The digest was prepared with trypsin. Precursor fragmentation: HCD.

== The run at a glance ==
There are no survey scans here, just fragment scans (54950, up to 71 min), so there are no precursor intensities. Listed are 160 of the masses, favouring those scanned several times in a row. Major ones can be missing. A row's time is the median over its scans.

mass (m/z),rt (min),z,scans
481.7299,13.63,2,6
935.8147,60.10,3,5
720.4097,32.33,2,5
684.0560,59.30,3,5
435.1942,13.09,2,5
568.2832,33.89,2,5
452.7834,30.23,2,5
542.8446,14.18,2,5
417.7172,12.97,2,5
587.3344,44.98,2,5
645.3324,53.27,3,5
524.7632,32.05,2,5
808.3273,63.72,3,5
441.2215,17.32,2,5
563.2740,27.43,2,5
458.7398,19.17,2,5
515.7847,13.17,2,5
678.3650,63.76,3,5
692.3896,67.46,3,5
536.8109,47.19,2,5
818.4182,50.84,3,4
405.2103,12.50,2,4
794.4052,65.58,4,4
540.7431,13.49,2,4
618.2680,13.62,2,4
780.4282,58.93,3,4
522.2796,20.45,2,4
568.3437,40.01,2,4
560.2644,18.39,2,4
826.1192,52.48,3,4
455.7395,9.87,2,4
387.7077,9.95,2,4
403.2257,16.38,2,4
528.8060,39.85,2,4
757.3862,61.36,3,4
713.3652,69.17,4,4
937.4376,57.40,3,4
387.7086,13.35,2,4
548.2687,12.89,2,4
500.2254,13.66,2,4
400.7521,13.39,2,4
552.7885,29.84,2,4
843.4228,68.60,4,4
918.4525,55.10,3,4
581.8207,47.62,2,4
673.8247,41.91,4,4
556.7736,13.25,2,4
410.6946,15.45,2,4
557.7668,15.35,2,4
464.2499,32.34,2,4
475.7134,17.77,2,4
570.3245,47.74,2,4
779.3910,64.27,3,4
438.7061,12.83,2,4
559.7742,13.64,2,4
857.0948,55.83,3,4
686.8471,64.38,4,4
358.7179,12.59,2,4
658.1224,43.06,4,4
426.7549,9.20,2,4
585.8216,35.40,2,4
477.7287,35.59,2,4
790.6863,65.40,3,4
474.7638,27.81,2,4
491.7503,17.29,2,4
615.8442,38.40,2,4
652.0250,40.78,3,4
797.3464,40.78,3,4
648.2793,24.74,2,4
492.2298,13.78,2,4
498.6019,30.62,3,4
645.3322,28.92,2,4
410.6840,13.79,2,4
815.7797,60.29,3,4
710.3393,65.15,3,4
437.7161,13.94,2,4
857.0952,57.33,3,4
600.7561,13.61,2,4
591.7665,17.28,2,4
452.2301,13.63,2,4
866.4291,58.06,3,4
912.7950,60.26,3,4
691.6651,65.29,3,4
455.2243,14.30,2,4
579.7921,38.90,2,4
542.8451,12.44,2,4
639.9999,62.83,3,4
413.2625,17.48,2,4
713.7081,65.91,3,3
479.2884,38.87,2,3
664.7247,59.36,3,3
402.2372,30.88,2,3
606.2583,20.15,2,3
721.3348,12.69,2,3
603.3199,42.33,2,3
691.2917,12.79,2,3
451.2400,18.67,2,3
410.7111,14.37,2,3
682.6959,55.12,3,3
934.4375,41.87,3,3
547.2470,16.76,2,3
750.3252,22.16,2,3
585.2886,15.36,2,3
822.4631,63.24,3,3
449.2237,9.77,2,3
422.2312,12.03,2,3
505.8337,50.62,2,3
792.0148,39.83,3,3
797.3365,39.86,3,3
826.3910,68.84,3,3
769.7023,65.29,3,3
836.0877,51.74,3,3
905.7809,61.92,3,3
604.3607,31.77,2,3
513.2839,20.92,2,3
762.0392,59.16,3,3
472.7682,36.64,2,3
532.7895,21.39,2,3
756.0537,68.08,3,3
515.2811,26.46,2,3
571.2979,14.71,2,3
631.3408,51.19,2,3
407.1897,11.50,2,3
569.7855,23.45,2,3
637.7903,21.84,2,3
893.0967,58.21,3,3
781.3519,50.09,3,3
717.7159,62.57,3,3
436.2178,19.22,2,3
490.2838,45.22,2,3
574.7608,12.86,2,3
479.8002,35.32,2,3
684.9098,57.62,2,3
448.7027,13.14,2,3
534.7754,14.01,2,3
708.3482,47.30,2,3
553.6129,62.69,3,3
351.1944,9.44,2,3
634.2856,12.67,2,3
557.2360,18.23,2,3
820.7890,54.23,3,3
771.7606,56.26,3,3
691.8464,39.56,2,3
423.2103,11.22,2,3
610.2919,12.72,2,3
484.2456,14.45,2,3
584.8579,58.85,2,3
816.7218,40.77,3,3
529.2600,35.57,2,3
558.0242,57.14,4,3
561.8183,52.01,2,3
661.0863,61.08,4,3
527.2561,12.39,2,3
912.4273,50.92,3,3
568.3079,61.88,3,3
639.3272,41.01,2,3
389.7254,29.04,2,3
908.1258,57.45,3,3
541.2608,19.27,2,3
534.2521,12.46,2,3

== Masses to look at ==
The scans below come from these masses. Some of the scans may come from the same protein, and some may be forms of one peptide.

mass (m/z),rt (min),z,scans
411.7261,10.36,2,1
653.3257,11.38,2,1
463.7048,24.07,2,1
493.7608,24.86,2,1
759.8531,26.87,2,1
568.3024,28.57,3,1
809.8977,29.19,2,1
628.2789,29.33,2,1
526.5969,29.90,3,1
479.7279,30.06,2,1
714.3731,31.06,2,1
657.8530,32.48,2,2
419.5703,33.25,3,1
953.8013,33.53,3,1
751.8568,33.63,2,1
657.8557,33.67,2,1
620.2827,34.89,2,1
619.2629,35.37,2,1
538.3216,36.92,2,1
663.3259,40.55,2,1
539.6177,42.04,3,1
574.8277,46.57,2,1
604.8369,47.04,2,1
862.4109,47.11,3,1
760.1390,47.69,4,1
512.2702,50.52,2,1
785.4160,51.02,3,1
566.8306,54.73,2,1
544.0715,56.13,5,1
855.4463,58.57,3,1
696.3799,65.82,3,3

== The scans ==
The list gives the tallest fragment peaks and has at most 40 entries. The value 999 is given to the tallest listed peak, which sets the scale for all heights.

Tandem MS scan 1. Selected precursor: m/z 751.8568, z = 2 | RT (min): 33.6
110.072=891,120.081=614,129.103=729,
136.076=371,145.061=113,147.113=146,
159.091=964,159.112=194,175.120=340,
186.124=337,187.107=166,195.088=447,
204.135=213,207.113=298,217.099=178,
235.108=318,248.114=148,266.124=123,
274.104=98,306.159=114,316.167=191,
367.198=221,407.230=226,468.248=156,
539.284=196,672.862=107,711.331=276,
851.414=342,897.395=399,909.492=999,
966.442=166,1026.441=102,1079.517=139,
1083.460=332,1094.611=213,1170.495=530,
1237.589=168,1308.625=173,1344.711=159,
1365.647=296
Matched peaks: 110.072 is immonium H, 120.081 is immonium F, 175.120 is y1, 195.088 is b2, 248.114 is b3-H2O, 266.124 is b3, 306.159 is y2, 316.167 is int PAF, 851.414 is y7, 966.442 is y8, 1079.517 is y9, 1237.589 is y11, 1308.625 is y12, 1365.647 is y13
Proposed peptide: HGASALDTPAFEMR
P(correct): 0.99
Probable second peptide in the scan: FSVSGEGEGDATYGK, 2+, precursor 752.33. Ions: 147.113 is y1, 204.135 is y2, 235.108 is b2, 367.198 is y3, 468.248 is y4, 539.284 is y5, 711.331 is y7, 897.395 is y9, 1026.441 is y10, 1083.460 is y11, 1170.495 is y12

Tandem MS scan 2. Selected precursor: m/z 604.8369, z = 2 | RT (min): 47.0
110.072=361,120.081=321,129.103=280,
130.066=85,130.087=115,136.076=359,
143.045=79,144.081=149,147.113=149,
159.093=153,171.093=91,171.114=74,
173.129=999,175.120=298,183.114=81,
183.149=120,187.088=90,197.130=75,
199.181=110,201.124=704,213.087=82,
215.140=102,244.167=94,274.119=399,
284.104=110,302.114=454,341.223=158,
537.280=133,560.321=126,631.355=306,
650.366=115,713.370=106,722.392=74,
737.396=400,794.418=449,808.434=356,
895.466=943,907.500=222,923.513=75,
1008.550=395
Matched peaks: 120.081 is immonium F, 173.129 is a2, 175.120 is y1, 183.114 is b2-H2O, 201.124 is b2, 537.280 is y4, 650.366 is y5, 737.396 is y6, 808.434 is y7, 895.466 is y8, 1008.550 is y9
Proposed peptide: SLLSASINTFR
P(correct): 0.99

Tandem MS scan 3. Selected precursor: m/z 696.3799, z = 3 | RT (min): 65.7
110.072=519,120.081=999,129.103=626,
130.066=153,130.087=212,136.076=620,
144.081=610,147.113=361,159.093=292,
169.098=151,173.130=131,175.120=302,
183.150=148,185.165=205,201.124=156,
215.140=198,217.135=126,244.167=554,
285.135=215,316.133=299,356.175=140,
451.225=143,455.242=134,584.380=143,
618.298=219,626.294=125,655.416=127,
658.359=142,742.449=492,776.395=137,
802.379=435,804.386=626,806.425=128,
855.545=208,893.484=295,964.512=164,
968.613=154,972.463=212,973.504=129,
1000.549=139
Matched peaks: 110.072 is immonium H, 120.081 is immonium F, 129.103 is y1-H2O, 130.087 is y1-NH3, 136.076 is immonium Y, 147.113 is y1, 159.093 is immonium W, 169.098 is int PA, 173.130 is int LS-CO, 201.124 is int LS, 244.167 is y2, 285.135 is b2, 316.133 is int PAM(ox), 356.175 is b3, 451.225 is b7++, 455.242 is b4, 584.380 is y6, 618.298 is b5, 655.416 is y7, 742.449 is y8, 776.395 is a6, 804.386 is b6, 855.545 is y9, 893.484 is y17-NH3++, 968.613 is y10, 972.463 is b8
Proposed peptide: FHAVYWPAM(ox)LLSAGIGLPK
P(correct): 0.99

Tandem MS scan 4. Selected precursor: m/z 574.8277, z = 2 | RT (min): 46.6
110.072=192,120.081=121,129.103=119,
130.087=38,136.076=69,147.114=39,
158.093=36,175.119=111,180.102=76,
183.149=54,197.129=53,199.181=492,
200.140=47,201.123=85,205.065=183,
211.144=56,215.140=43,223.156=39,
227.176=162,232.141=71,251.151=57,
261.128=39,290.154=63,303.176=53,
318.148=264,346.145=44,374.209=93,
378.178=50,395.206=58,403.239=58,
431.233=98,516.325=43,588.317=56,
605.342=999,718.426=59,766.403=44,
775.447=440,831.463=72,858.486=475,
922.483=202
Matched peaks: 136.076 is immonium Y, 158.093 is y1-NH3, 175.119 is y1, 183.149 is int LP-CO, 199.181 is a2, 205.065 is int M(ox)G, 211.144 is int LP, 227.176 is b2, 232.141 is y2, 261.128 is int IM(ox), 303.176 is y5++, 318.148 is int IM(ox)G, 374.209 is b3, 378.178 is y3-NH3, 395.206 is y3, 403.239 is a4, 431.233 is b4, 588.317 is y5-NH3, 605.342 is y5, 718.426 is y6, 775.447 is y7, 858.486 is y8-CH4SO, 922.483 is y8
Proposed peptide: LIM(ox)GLPLYGR
P(correct): 0.99

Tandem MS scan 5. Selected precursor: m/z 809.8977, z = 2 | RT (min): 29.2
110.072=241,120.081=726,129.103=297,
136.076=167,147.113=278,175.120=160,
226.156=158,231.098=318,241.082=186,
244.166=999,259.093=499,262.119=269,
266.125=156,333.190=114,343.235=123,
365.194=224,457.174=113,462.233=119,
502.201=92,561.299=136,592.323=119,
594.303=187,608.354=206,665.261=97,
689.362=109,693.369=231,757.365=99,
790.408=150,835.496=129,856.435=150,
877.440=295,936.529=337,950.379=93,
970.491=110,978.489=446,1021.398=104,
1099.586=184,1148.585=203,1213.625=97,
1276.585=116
Matched peaks: 110.072 is immonium H, 120.081 is immonium F, 129.103 is y1-H2O, 136.076 is immonium Y, 147.113 is y1, 226.156 is y2-H2O, 231.098 is a2, 241.082 is b2-H2O, 244.166 is y2, 259.093 is b2, 262.119 is int FN, 266.125 is int HQ, 343.235 is y3, 365.194 is int NIH, 608.354 is y5, 665.261 is b5-H2O, 936.529 is y8, 1099.586 is y9, 1213.625 is y10
Proposed peptide: EEFNYTNIHQVPK
P(correct): 0.99

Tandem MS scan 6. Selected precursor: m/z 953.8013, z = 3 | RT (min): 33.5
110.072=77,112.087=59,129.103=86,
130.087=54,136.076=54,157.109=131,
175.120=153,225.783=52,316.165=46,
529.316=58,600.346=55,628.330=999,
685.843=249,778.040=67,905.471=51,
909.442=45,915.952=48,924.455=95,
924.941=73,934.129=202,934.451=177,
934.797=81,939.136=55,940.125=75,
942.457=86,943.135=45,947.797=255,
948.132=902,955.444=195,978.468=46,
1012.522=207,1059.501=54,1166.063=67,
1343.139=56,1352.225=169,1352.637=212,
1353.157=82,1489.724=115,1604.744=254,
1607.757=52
Matched peaks: 110.072 is immonium H, 112.087 is immonium R-NH3, 136.076 is immonium Y, 157.109 is y1-H2O, 175.120 is y1, 316.165 is y3-NH3, 529.316 is y5, 600.346 is y6, 628.330 is y12++, 685.843 is y13++, 905.471 is b7, 909.442 is y17++, 924.455 is b15++, 947.797 is prec-H2O+++, 948.132 is prec-NH3+++, 1012.522 is y10, 1059.501 is y19++, 1166.063 is b20++, 1343.139 is b24++, 1489.724 is b12, 1604.744 is b13
Proposed peptide: RPFELVYHGQFDDSRPSNNAPVTGR
P(correct): 0.90

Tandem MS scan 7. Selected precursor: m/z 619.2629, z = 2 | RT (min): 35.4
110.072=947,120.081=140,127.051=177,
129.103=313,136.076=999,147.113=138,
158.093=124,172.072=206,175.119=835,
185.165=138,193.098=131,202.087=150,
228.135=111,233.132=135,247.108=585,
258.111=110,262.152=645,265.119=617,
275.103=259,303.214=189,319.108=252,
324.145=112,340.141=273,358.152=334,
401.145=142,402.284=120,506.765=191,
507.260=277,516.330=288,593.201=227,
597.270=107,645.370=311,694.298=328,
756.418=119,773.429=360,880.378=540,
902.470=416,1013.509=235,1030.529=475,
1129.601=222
Matched peaks: 110.072 is immonium H, 136.076 is immonium Y, 158.093 is y1-NH3, 175.119 is y1, 193.098 is a2, 262.152 is y2, 324.145 is int HW, 340.141 is b3-H2O, 358.152 is b3, 694.298 is y5, 880.378 is y6
Proposed peptide: GYHWMWDSR
P(correct): 0.99

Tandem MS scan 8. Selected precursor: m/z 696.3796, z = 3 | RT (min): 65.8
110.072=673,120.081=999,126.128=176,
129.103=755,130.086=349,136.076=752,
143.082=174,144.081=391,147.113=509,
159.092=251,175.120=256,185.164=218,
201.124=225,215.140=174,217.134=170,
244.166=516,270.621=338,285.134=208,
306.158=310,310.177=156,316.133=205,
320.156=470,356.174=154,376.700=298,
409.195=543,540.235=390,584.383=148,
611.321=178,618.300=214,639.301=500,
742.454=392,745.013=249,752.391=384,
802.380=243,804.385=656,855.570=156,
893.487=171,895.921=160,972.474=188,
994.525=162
Same precursor as scan 3 and at about the same time. Shared peaks include scan 3's b3, b5, b6, b8, y1, y2, y6 and y8.
Matched peaks: 110.072 is immonium H, 120.081 is immonium F, 129.103 is y1-H2O, 130.086 is y1-NH3, 136.076 is immonium Y, 147.113 is y1, 159.092 is immonium W, 201.124 is int LS, 244.166 is y2, 285.134 is b2, 316.133 is int PAM(ox), 356.174 is b3, 584.383 is y6, 618.300 is b5, 742.454 is y8, 752.391 is b13++, 804.385 is b6, 893.487 is y17-NH3++, 972.474 is b8
Proposed peptide: FHAVYWPAM(ox)LLSAGIGLPK
P(correct): 0.99

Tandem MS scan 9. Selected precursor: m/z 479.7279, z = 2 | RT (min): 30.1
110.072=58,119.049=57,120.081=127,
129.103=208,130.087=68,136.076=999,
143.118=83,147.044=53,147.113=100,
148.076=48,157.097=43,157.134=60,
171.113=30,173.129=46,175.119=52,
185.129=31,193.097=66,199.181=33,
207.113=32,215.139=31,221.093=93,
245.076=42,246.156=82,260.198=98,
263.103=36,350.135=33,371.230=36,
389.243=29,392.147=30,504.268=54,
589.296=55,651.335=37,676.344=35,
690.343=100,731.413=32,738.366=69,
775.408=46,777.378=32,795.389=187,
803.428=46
Matched peaks: 120.081 is immonium F, 129.103 is y1-H2O, 130.087 is y1-NH3, 136.076 is immonium Y, 147.113 is y1, 193.097 is a2, 221.093 is b2, 245.076 is int DE, 260.198 is y2, 263.103 is int FD, 350.135 is int SFD, 371.230 is y3-H2O, 389.243 is y3, 392.147 is int FDE, 504.268 is y4, 651.335 is y5, 738.366 is y6, 777.378 is y7-H2O, 795.389 is y7
Proposed peptide: YGSFDELK
P(correct): 0.99

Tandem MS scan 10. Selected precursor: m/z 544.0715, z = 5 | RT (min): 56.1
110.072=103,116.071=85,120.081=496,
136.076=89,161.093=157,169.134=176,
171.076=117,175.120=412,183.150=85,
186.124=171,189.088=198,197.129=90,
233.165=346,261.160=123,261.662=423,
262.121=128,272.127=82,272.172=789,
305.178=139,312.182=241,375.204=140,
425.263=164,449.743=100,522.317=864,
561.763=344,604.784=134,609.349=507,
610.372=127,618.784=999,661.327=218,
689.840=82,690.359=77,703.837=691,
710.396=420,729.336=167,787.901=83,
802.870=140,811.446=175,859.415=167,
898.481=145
Matched peaks: 110.072 is immonium H, 120.081 is immonium F, 161.093 is int TS-CO, 169.134 is int PV-CO, 171.076 is int TS-H2O, 175.120 is y1, 189.088 is int TS, 197.129 is int PV, 233.165 is a2, 261.160 is b2, 261.662 is y4++, 262.121 is int FN, 305.178 is y5++, 312.182 is y2, 375.204 is b3, 425.263 is y3, 449.743 is y8++, 522.317 is y4, 609.349 is y5, 710.396 is y6, 811.446 is y7, 898.481 is y8
Proposed peptide: IFNVLGEPVDNLGPVDTSTTSPIHR and a potassium ion in place of a proton (+37.956 Da), position not fixed by the fragments
P(correct): 0.40

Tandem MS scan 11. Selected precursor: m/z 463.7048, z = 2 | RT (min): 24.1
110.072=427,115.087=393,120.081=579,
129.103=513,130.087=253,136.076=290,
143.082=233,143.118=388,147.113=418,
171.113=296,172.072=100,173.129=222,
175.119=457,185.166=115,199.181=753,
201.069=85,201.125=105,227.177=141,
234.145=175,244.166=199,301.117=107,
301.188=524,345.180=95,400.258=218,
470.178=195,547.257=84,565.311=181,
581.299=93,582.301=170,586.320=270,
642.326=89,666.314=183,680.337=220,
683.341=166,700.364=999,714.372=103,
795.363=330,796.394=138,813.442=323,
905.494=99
Matched peaks: 136.076 is immonium Y, 175.119 is y1, 565.311 is y4, 680.337 is y5, 795.363 is y6
Proposed peptide: MDDNYLR
P(correct): 0.60
Also possible: MDNDYLR (0.20)
Different peptides fit this precursor.

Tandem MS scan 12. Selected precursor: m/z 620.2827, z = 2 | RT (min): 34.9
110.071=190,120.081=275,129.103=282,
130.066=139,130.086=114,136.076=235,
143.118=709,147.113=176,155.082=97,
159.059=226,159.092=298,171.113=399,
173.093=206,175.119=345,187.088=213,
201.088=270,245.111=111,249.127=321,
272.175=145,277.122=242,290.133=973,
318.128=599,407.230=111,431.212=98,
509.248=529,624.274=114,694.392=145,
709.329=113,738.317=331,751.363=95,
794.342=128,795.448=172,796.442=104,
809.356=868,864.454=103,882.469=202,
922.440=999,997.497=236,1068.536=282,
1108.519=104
Matched peaks: 136.076 is immonium Y, 159.092 is immonium W, 175.119 is y1, 290.133 is a2, 318.128 is b2, 431.212 is b3, 509.248 is y4, 624.274 is y5, 738.317 is y6, 809.356 is y7, 922.440 is y8, 1108.519 is y9
Proposed peptide: MWLANDGNYR
P(correct): 0.99

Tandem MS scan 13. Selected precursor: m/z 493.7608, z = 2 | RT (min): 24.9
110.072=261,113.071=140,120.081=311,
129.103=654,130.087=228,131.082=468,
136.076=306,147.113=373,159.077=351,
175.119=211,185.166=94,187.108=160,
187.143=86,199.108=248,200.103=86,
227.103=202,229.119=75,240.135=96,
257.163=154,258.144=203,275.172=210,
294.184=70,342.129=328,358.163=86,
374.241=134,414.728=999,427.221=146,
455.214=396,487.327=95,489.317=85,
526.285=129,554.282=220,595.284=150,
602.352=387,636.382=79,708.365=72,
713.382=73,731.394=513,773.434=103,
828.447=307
Matched peaks: 129.103 is y1-H2O, 130.087 is y1-NH3, 131.082 is a2, 147.113 is y1, 159.077 is b2, 199.108 is int PE-CO, 227.103 is int PE, 229.119 is int DL, 257.163 is y2-H2O, 258.144 is y2-NH3, 275.172 is y2, 342.129 is int PED, 358.163 is int EDL, 374.241 is y3, 414.728 is y7++, 455.214 is int PEDL, 487.327 is y4, 554.282 is int PEDLV, 602.352 is y5, 713.382 is y6-H2O, 731.394 is y6, 828.447 is y7
Proposed peptide: ASPEDLVQK
P(correct): 0.99

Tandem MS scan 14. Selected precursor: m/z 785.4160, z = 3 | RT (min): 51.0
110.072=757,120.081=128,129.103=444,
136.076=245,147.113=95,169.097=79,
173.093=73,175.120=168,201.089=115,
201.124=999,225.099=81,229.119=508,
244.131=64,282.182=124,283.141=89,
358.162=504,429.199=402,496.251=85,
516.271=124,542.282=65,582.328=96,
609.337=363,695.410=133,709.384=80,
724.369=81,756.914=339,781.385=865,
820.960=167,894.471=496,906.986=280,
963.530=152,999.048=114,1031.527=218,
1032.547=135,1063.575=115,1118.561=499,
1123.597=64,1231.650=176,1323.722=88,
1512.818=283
Matched peaks: 110.072 is immonium H, 136.076 is immonium Y, 169.097 is int PA, 173.093 is int EA-CO, 175.120 is y1, 201.089 is int EA, 201.124 is a2, 225.099 is int SH, 229.119 is b2, 244.131 is int DK, 282.182 is int PAL, 358.162 is b3, 429.199 is b4, 496.251 is y4, 516.271 is y9++, 542.282 is b5, 609.337 is y5, 709.384 is y20+++, 724.369 is y6, 756.914 is y14++, 781.385 is y7, 820.960 is y15++, 894.471 is y8, 906.986 is y17++, 963.530 is y18++, 999.048 is y19++, 1031.527 is y9, 1063.575 is y20++, 1118.561 is y10, 1123.597 is b11, 1231.650 is y11, 1323.722 is b13, 1512.818 is y14
Proposed peptide: DIEALGDKPALISHIGDISYAR
P(correct): 0.99

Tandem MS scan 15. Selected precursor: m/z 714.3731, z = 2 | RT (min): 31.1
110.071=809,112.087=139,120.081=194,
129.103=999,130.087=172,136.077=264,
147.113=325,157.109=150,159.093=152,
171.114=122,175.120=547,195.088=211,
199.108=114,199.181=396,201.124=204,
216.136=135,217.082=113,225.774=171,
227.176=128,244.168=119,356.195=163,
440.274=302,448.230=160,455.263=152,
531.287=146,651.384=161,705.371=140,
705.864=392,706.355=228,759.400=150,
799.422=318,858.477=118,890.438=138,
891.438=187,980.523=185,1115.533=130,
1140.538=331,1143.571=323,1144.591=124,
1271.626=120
Matched peaks: 112.087 is immonium R-NH3, 157.109 is y1-H2O, 159.093 is immonium W, 175.120 is y1, 448.230 is y3, 705.371 is prec-H2O++, 705.864 is prec-NH3++, 980.523 is b9, 1143.571 is y10, 1271.626 is y11
Proposed peptide: RQPLGEGLESWR
P(correct): 0.90

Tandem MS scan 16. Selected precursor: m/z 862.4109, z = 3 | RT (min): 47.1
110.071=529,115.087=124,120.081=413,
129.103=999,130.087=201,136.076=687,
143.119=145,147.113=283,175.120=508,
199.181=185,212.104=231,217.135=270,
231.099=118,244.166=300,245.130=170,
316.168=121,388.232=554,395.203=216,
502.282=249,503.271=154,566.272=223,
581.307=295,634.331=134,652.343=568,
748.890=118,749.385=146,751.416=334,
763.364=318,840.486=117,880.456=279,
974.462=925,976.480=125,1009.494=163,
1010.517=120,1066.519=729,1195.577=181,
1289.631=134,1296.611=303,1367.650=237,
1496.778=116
Matched peaks: 120.081 is immonium F, 136.076 is immonium Y, 175.120 is y1, 212.104 is int PN, 217.135 is int PF-CO, 231.099 is int TE, 245.130 is int PF, 316.168 is int PFA, 395.203 is y3, 581.307 is y5, 652.343 is y6, 751.416 is y7, 763.364 is b6, 880.456 is y8, 974.462 is b8, 1009.494 is y9, 1066.519 is y10, 1195.577 is y11, 1289.631 is b11, 1296.611 is y12, 1367.650 is y13
Proposed peptide: KLNYDEPNPFATEGEEVASVGYR
P(correct): 0.99

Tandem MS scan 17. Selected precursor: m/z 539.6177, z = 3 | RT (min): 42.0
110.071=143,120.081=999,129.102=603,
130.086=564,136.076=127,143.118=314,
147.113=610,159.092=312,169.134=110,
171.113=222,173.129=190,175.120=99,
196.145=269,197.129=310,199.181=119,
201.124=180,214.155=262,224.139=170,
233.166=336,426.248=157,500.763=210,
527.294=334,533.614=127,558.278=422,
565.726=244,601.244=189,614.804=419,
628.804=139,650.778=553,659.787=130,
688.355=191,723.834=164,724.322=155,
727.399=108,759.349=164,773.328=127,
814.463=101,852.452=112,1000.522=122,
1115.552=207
Matched peaks: 120.081 is immonium F, 129.102 is y1-H2O, 130.086 is y1-NH3, 147.113 is y1, 159.092 is immonium W, 169.134 is int PV-CO, 197.129 is int PV, 214.155 is a2, 224.139 is b2-H2O, 500.763 is y8++, 533.614 is prec-H2O+++, 558.278 is y9++, 628.804 is b10-H2O++, 688.355 is y11++, 814.463 is y6, 1000.522 is y8, 1115.552 is y9
Proposed peptide: QLFIDGEWREPVK
P(correct): 0.90

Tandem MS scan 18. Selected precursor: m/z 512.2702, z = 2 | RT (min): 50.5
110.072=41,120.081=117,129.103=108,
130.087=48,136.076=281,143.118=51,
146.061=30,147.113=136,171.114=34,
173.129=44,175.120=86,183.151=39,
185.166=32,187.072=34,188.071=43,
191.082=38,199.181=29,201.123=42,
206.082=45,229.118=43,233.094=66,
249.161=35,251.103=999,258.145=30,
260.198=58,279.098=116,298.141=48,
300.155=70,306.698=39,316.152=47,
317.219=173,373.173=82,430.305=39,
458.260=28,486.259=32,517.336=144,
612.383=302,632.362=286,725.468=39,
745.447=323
Matched peaks: 129.103 is y1-H2O, 130.087 is y1-NH3, 136.076 is immonium Y, 143.118 is int IG-CO, 147.113 is y1, 171.114 is int IG, 173.129 is int SI-CO, 201.123 is int SI, 229.118 is int LD, 251.103 is a2, 258.145 is int SIG, 260.198 is y2, 279.098 is b2, 298.141 is int LDS-H2O, 316.152 is int LDS, 317.219 is y3, 373.173 is int DSIG, 430.305 is y4, 517.336 is y5, 632.362 is y6, 745.447 is y7
Proposed peptide: DYLDSIGLK
P(correct): 0.99

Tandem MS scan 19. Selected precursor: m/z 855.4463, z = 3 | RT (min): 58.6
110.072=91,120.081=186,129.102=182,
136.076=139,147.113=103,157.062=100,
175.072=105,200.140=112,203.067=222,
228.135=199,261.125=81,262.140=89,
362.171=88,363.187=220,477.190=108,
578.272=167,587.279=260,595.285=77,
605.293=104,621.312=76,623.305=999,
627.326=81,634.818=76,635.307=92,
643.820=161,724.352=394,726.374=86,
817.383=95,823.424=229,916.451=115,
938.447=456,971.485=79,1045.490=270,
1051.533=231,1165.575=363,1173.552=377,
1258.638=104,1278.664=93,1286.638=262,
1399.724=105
Matched peaks: 110.072 is immonium H, 120.081 is immonium F, 129.102 is y1-H2O, 136.076 is immonium Y, 147.113 is y1, 200.140 is y2-H2O, 1165.575 is b24-NH3++
Proposed peptide: VTTTIGFGSPNKANSYSVHGSALGAK
P(correct): 0.10
Also possible: VAQIAASSFNIPLSAVFISD(-h2o)TSTDK (0.05); VAQIAASSFNIPLSAVFISDT(-h2o)STDK (0.05); VAQIAASSFNIPLSAVFIS(-h2o)DTSTDK (0.05)

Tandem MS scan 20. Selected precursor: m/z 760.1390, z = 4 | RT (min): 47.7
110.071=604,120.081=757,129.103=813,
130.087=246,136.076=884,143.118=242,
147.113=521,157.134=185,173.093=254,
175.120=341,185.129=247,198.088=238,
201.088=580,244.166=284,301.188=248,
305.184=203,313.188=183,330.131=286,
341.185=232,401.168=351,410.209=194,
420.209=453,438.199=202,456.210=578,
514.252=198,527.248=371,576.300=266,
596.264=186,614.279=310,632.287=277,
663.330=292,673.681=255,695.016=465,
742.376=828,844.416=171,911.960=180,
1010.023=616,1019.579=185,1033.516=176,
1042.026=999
Matched peaks: 129.103 is y1-H2O, 130.087 is y1-NH3, 136.076 is immonium Y, 147.113 is y1, 173.093 is a2, 201.088 is b2, 330.131 is b3, 401.168 is b4, 514.252 is b5, 596.264 is y5-NH3, 695.016 is y18+++, 742.376 is y27++++, 911.960 is y16++, 1010.023 is y18-CH4SO++, 1033.516 is y18-NH3++, 1042.026 is y18++
Proposed peptide: AEEALLASGLPYTIVRPGGM(ox)ERPTDSYK
P(correct): 0.90

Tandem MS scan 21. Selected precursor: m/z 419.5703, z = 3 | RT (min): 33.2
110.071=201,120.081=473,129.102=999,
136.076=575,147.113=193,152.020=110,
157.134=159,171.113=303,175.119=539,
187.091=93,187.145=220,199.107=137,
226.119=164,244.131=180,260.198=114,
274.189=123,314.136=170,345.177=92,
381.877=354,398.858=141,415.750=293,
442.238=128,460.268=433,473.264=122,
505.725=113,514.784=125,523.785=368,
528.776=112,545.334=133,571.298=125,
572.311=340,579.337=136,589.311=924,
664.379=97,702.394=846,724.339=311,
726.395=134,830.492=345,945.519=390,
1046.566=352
Matched peaks: 171.113 is int PT-CO, 175.119 is y1, 199.107 is int PT, 244.131 is int DK, 274.189 is y2, 314.136 is int PTD, 345.177 is int TDK, 381.877 is y9+++, 415.750 is y6++, 460.268 is y3, 473.264 is y7++, 514.784 is y8-H2O++, 523.785 is y8++, 571.298 is y4-H2O, 572.311 is y9++, 589.311 is y4, 702.394 is y5, 830.492 is y6, 945.519 is y7, 1046.566 is y8
Proposed peptide: IPTDKIEWVR
P(correct): 0.65
Also possible: LPTDKIEWVR (0.30)
Mass alone cannot separate the I and L versions.

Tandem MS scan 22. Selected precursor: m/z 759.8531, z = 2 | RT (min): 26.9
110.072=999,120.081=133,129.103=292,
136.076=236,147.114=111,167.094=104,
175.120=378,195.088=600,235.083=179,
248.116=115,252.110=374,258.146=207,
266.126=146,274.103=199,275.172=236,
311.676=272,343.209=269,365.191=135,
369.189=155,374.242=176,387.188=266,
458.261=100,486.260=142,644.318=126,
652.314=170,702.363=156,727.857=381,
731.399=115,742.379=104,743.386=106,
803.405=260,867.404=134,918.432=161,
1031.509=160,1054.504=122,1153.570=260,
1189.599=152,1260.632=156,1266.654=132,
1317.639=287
Compared with scan 1, the neutral mass is about 15.99 Da heavier. Recurring here: that scan's b2, b3 and y1. Moved by the same mass: that scan's y7 to 867.404.
Matched peaks: 110.072 is immonium H, 120.081 is immonium F, 167.094 is a2, 175.120 is y1, 195.088 is b2, 248.116 is b3-H2O, 266.126 is b3, 387.188 is int SALD, 652.314 is b7, 702.363 is y6-CH4SO, 727.857 is prec-CH4SO++, 803.405 is y7-CH4SO, 867.404 is y7, 918.432 is y8-CH4SO, 1260.632 is y12-CH4SO, 1317.639 is y13-CH4SO
Proposed peptide: HGASALDTPAFEM(ox)R
P(correct): 0.90

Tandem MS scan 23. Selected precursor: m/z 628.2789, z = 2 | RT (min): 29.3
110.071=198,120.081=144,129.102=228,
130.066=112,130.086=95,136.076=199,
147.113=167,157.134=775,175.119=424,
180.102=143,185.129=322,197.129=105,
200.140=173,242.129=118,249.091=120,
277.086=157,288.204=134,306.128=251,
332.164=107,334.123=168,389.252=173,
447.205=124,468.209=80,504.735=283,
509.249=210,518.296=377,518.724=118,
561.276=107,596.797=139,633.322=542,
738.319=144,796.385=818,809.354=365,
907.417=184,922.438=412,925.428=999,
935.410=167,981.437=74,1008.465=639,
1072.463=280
Against scan 12, this peptide measures about 15.99 Da heavier. The peaks in common include that scan's y1, y4, y6, y7 and y8. Moved by the same mass: scan 12's b2 to 334.123, b3 to 447.205.
Matched peaks: 136.076 is immonium Y, 175.119 is y1, 306.128 is a2, 334.123 is b2, 447.205 is b3, 509.249 is y4, 738.319 is y6, 809.354 is y7, 922.438 is y8
Proposed peptide: M(ox)WLANDGNYR
P(correct): 0.99

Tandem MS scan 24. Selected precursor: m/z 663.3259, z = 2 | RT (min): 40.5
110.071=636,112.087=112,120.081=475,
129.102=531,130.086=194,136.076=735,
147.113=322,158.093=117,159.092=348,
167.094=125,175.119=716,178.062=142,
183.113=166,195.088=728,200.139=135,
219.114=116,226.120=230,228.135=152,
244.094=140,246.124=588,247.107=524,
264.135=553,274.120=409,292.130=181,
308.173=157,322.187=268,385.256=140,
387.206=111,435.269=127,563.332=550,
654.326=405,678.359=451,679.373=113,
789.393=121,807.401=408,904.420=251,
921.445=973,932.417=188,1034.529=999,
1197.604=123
Matched peaks: 112.087 is immonium R-NH3, 120.081 is immonium F, 136.076 is immonium Y, 158.093 is y1-NH3, 175.119 is y1, 200.139 is int LN-CO, 228.135 is int LN, 244.094 is int NE, 264.135 is a2, 274.120 is b2-H2O, 292.130 is b2, 322.187 is y2, 387.206 is b3-H2O, 435.269 is y3, 563.332 is y4, 654.326 is prec-H2O++, 678.359 is y5, 789.393 is y6-H2O, 807.401 is y6, 904.420 is y7-NH3, 921.445 is y7, 1034.529 is y8
Proposed peptide: QYLNEDQIFR
P(correct): 0.99

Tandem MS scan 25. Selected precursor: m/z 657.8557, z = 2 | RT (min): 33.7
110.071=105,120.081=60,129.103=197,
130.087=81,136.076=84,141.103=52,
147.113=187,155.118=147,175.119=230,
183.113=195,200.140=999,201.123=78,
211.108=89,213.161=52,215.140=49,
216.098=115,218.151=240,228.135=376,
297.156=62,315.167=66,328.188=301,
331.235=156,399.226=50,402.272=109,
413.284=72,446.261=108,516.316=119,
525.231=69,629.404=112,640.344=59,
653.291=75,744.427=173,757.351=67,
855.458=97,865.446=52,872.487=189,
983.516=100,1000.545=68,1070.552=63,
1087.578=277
Matched peaks: 129.103 is y1-H2O, 130.087 is y1-NH3, 147.113 is y1, 200.140 is a2, 201.123 is y2-NH3, 211.108 is b2-NH3, 216.098 is int SQ, 218.151 is y2, 228.135 is b2, 297.156 is b3-H2O, 315.167 is b3, 331.235 is y3, 402.272 is y4, 516.316 is y5, 629.404 is y6, 744.427 is y7, 855.458 is y8-NH3, 872.487 is y8, 983.516 is y9-NH3, 1000.545 is y9, 1070.552 is y10-NH3, 1087.578 is y10
Proposed peptide: NLSQQN(deam)LNALAK
P(correct): 0.98

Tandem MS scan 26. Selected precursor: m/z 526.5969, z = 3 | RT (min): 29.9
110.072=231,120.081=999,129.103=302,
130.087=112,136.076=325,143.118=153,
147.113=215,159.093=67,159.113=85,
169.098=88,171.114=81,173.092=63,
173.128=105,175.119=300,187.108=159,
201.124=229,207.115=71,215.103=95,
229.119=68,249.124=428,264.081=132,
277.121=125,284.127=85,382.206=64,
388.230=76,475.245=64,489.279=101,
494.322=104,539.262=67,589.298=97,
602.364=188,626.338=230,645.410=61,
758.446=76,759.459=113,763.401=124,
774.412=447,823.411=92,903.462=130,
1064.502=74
Matched peaks: 110.072 is immonium H, 159.093 is immonium W, 175.119 is y1, 187.108 is a2, 215.103 is b2, 284.127 is b3-H2O, 382.206 is y6++, 475.245 is y7++, 489.279 is y4, 589.298 is y9++, 626.338 is y5, 763.401 is y6, 1064.502 is y8
Proposed peptide: VDSVLDWHHSNLR
P(correct): 0.99

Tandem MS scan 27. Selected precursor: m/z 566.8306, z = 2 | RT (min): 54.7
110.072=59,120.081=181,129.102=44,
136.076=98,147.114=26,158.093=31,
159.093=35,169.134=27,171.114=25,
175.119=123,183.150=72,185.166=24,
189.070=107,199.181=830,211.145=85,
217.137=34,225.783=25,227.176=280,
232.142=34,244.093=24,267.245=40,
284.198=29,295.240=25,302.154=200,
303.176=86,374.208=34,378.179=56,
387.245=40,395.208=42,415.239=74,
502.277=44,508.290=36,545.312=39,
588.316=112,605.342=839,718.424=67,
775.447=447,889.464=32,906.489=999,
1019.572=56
Compared with scan 4, the neutral mass is about 15.99 Da lighter. Recurring here: that scan's b2, y1, y2, y3, y5, y5++, y6 and y7. Shifted by that mass: scan 4's b4 to 415.239, y8 to 906.489.
Matched peaks: 136.076 is immonium Y, 158.093 is y1-NH3, 171.114 is int GL, 175.119 is y1, 183.150 is int LP-CO, 189.070 is int MG, 199.181 is a2, 211.145 is int LP, 227.176 is b2, 232.142 is y2, 302.154 is int IMG, 303.176 is y5++, 374.208 is int PLY, 378.179 is y3-NH3, 387.245 is a4, 395.208 is y3, 415.239 is b4, 508.290 is y4, 588.316 is y5-NH3, 605.342 is y5, 718.424 is y6, 775.447 is y7, 889.464 is y8-NH3, 906.489 is y8, 1019.572 is y9
Proposed peptide: LIMGLPLYGR
P(correct): 0.99

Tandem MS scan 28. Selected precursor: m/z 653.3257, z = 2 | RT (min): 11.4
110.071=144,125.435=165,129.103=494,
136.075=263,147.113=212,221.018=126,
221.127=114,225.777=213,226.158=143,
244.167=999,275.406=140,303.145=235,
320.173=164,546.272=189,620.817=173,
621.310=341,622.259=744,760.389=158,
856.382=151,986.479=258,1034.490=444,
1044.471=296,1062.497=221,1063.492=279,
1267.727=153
Matched peaks: 129.103 is y1-H2O, 136.075 is immonium Y, 147.113 is y1, 226.158 is y2-H2O, 244.167 is y2, 303.145 is b2-NH3, 320.173 is b2, 546.272 is b4, 760.389 is y8, 986.479 is y10, 1034.490 is a10, 1044.471 is b10-H2O, 1062.497 is b10, 1063.492 is b10 13C
Proposed peptide: YRPEPSASSSPK
P(correct): 0.90

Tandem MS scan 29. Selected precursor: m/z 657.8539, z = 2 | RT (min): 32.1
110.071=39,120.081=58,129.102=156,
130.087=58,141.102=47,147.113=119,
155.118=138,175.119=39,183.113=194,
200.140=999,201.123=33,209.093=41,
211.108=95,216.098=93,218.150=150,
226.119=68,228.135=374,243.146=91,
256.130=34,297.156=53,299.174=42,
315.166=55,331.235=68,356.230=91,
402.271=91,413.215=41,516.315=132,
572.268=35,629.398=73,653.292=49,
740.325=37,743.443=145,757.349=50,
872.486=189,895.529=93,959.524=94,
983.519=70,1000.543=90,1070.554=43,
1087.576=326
The same precursor as scan 25, but 2 min earlier. A modification may sit on another residue here, which would move the fragments between the two sites. Shared peaks include scan 25's y2, y3, y4, y5, y6, y8, y9 and y10.
Matched peaks: 129.102 is y1-H2O, 130.087 is y1-NH3, 147.113 is y1, 200.140 is a2, 201.123 is y2-NH3, 211.108 is b2-NH3, 216.098 is int SQ, 218.150 is y2, 228.135 is b2, 297.156 is b3-H2O, 299.174 is int LNA, 315.166 is b3, 331.235 is y3, 402.271 is y4, 413.215 is int NLNA, 516.315 is y5, 572.268 is b5, 629.398 is y6, 743.443 is y7, 872.486 is y8, 983.519 is y9-NH3, 1000.543 is y9, 1070.554 is y10-NH3, 1087.576 is y10
Proposed peptide: NLSQQ(deam)NLNALAK
P(correct): 0.99

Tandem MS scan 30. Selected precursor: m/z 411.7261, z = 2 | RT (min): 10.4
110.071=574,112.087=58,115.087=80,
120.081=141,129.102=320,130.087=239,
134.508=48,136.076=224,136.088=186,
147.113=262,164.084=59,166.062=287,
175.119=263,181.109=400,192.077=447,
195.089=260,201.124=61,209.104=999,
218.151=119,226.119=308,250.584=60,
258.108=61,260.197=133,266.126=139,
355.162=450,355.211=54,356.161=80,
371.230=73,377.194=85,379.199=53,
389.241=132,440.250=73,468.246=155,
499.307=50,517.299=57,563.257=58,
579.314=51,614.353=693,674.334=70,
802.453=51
Matched peaks: 110.071 is immonium H, 129.102 is y1-H2O, 130.087 is y1-NH3, 147.113 is y1, 181.109 is a2, 209.104 is b2, 226.119 is int PQ, 258.108 is int QE, 260.197 is y2, 355.162 is int PQE, 371.230 is y3-H2O, 389.241 is y3, 468.246 is int PQEL, 517.299 is y4, 563.257 is b5, 614.353 is y5
Proposed peptide: AHPQELK
P(correct): 0.99

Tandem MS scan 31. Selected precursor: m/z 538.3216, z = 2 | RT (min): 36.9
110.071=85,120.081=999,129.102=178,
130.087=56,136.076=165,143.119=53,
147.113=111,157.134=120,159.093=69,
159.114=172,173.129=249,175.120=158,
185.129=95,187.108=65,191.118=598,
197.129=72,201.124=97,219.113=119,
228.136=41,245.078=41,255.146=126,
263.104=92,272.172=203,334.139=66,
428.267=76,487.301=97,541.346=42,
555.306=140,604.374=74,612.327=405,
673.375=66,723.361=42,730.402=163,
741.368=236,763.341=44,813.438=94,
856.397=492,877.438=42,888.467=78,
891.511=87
Matched peaks: 129.102 is y1-H2O, 130.087 is y1-NH3, 147.113 is y1, 157.134 is a2, 185.129 is b2, 604.374 is y6, 891.511 is y9
Proposed peptide: LASSISSLGIK
P(correct): 0.75
Probable second peptide in the scan: AFDEGPWPR, 2+, precursor 537.75. Ions: 175.120 is y1, 219.113 is b2, 272.172 is y2, 334.139 is b3, 555.306 is y4, 612.327 is y5, 741.368 is y6, 856.397 is y7

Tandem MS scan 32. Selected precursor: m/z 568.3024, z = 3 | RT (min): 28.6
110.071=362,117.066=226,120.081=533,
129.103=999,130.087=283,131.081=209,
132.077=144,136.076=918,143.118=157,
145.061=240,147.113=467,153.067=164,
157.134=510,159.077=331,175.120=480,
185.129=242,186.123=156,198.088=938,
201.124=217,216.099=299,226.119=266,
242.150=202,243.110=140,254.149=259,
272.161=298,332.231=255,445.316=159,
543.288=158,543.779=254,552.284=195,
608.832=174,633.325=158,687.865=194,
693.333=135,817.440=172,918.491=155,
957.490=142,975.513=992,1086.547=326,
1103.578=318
Matched peaks: 117.066 is a2, 129.103 is y1-H2O, 130.087 is y1-NH3, 131.081 is int SA-CO, 145.061 is b2, 147.113 is y1, 157.134 is int AL-CO, 159.077 is int SA, 185.129 is int AL, 186.123 is int GK, 198.088 is b3-H2O, 201.124 is int LS, 216.099 is b3, 242.150 is int LQ, 254.149 is int SAL-H2O, 272.161 is int SAL, 332.231 is y3, 445.316 is y4, 543.288 is y10-H2O++, 543.779 is y10-NH3++, 552.284 is y10++, 608.832 is y11++, 687.865 is y13++, 817.440 is y7, 918.491 is y8, 975.513 is y9, 1086.547 is y10-NH3, 1103.578 is y10
Proposed peptide: GSALSALQGTNEEIGKK
P(correct): 0.99

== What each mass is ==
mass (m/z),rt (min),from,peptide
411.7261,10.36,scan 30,AHPQELK
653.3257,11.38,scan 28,YRPEPSASSSPK
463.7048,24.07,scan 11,MDDNYLR (uncertain)
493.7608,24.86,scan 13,ASPEDLVQK
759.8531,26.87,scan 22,HGASALDTPAFEM(ox)R
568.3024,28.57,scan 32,GSALSALQGTNEEIGKK
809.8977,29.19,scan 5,EEFNYTNIHQVPK
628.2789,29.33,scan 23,M(ox)WLANDGNYR
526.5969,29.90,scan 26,VDSVLDWHHSNLR
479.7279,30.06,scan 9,YGSFDELK
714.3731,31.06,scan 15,RQPLGEGLESWR
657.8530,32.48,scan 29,NLSQQ(deam)NLNALAK
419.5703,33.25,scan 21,IPTDKIEWVR (I or L uncertain)
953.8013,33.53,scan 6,RPFELVYHGQFDDSRPSNNAPVTGR
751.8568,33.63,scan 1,HGASALDTPAFEMR
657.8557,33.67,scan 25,NLSQQN(deam)LNALAK
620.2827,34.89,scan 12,MWLANDGNYR
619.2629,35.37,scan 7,GYHWMWDSR
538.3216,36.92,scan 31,LASSISSLGIK (uncertain)
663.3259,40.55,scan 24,QYLNEDQIFR
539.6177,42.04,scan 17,QLFIDGEWREPVK
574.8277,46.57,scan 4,LIM(ox)GLPLYGR
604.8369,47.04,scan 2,SLLSASINTFR
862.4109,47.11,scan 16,KLNYDEPNPFATEGEEVASVGYR
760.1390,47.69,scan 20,AEEALLASGLPYTIVRPGGM(ox)ERPTDSYK
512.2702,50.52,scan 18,DYLDSIGLK
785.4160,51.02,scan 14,DIEALGDKPALISHIGDISYAR
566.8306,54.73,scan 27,LIMGLPLYGR
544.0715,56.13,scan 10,IFNVLGEPVDNLGPVDTSTTSPIHR with a potassium ion in place of a proton (+37.956 Da) (unlocalised) (only a guess)
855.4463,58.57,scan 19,VTTTIGFGSPNKANSYSVHGSALGAK (only a guess)
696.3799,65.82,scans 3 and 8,FHAVYWPAM(ox)LLSAGIGLPK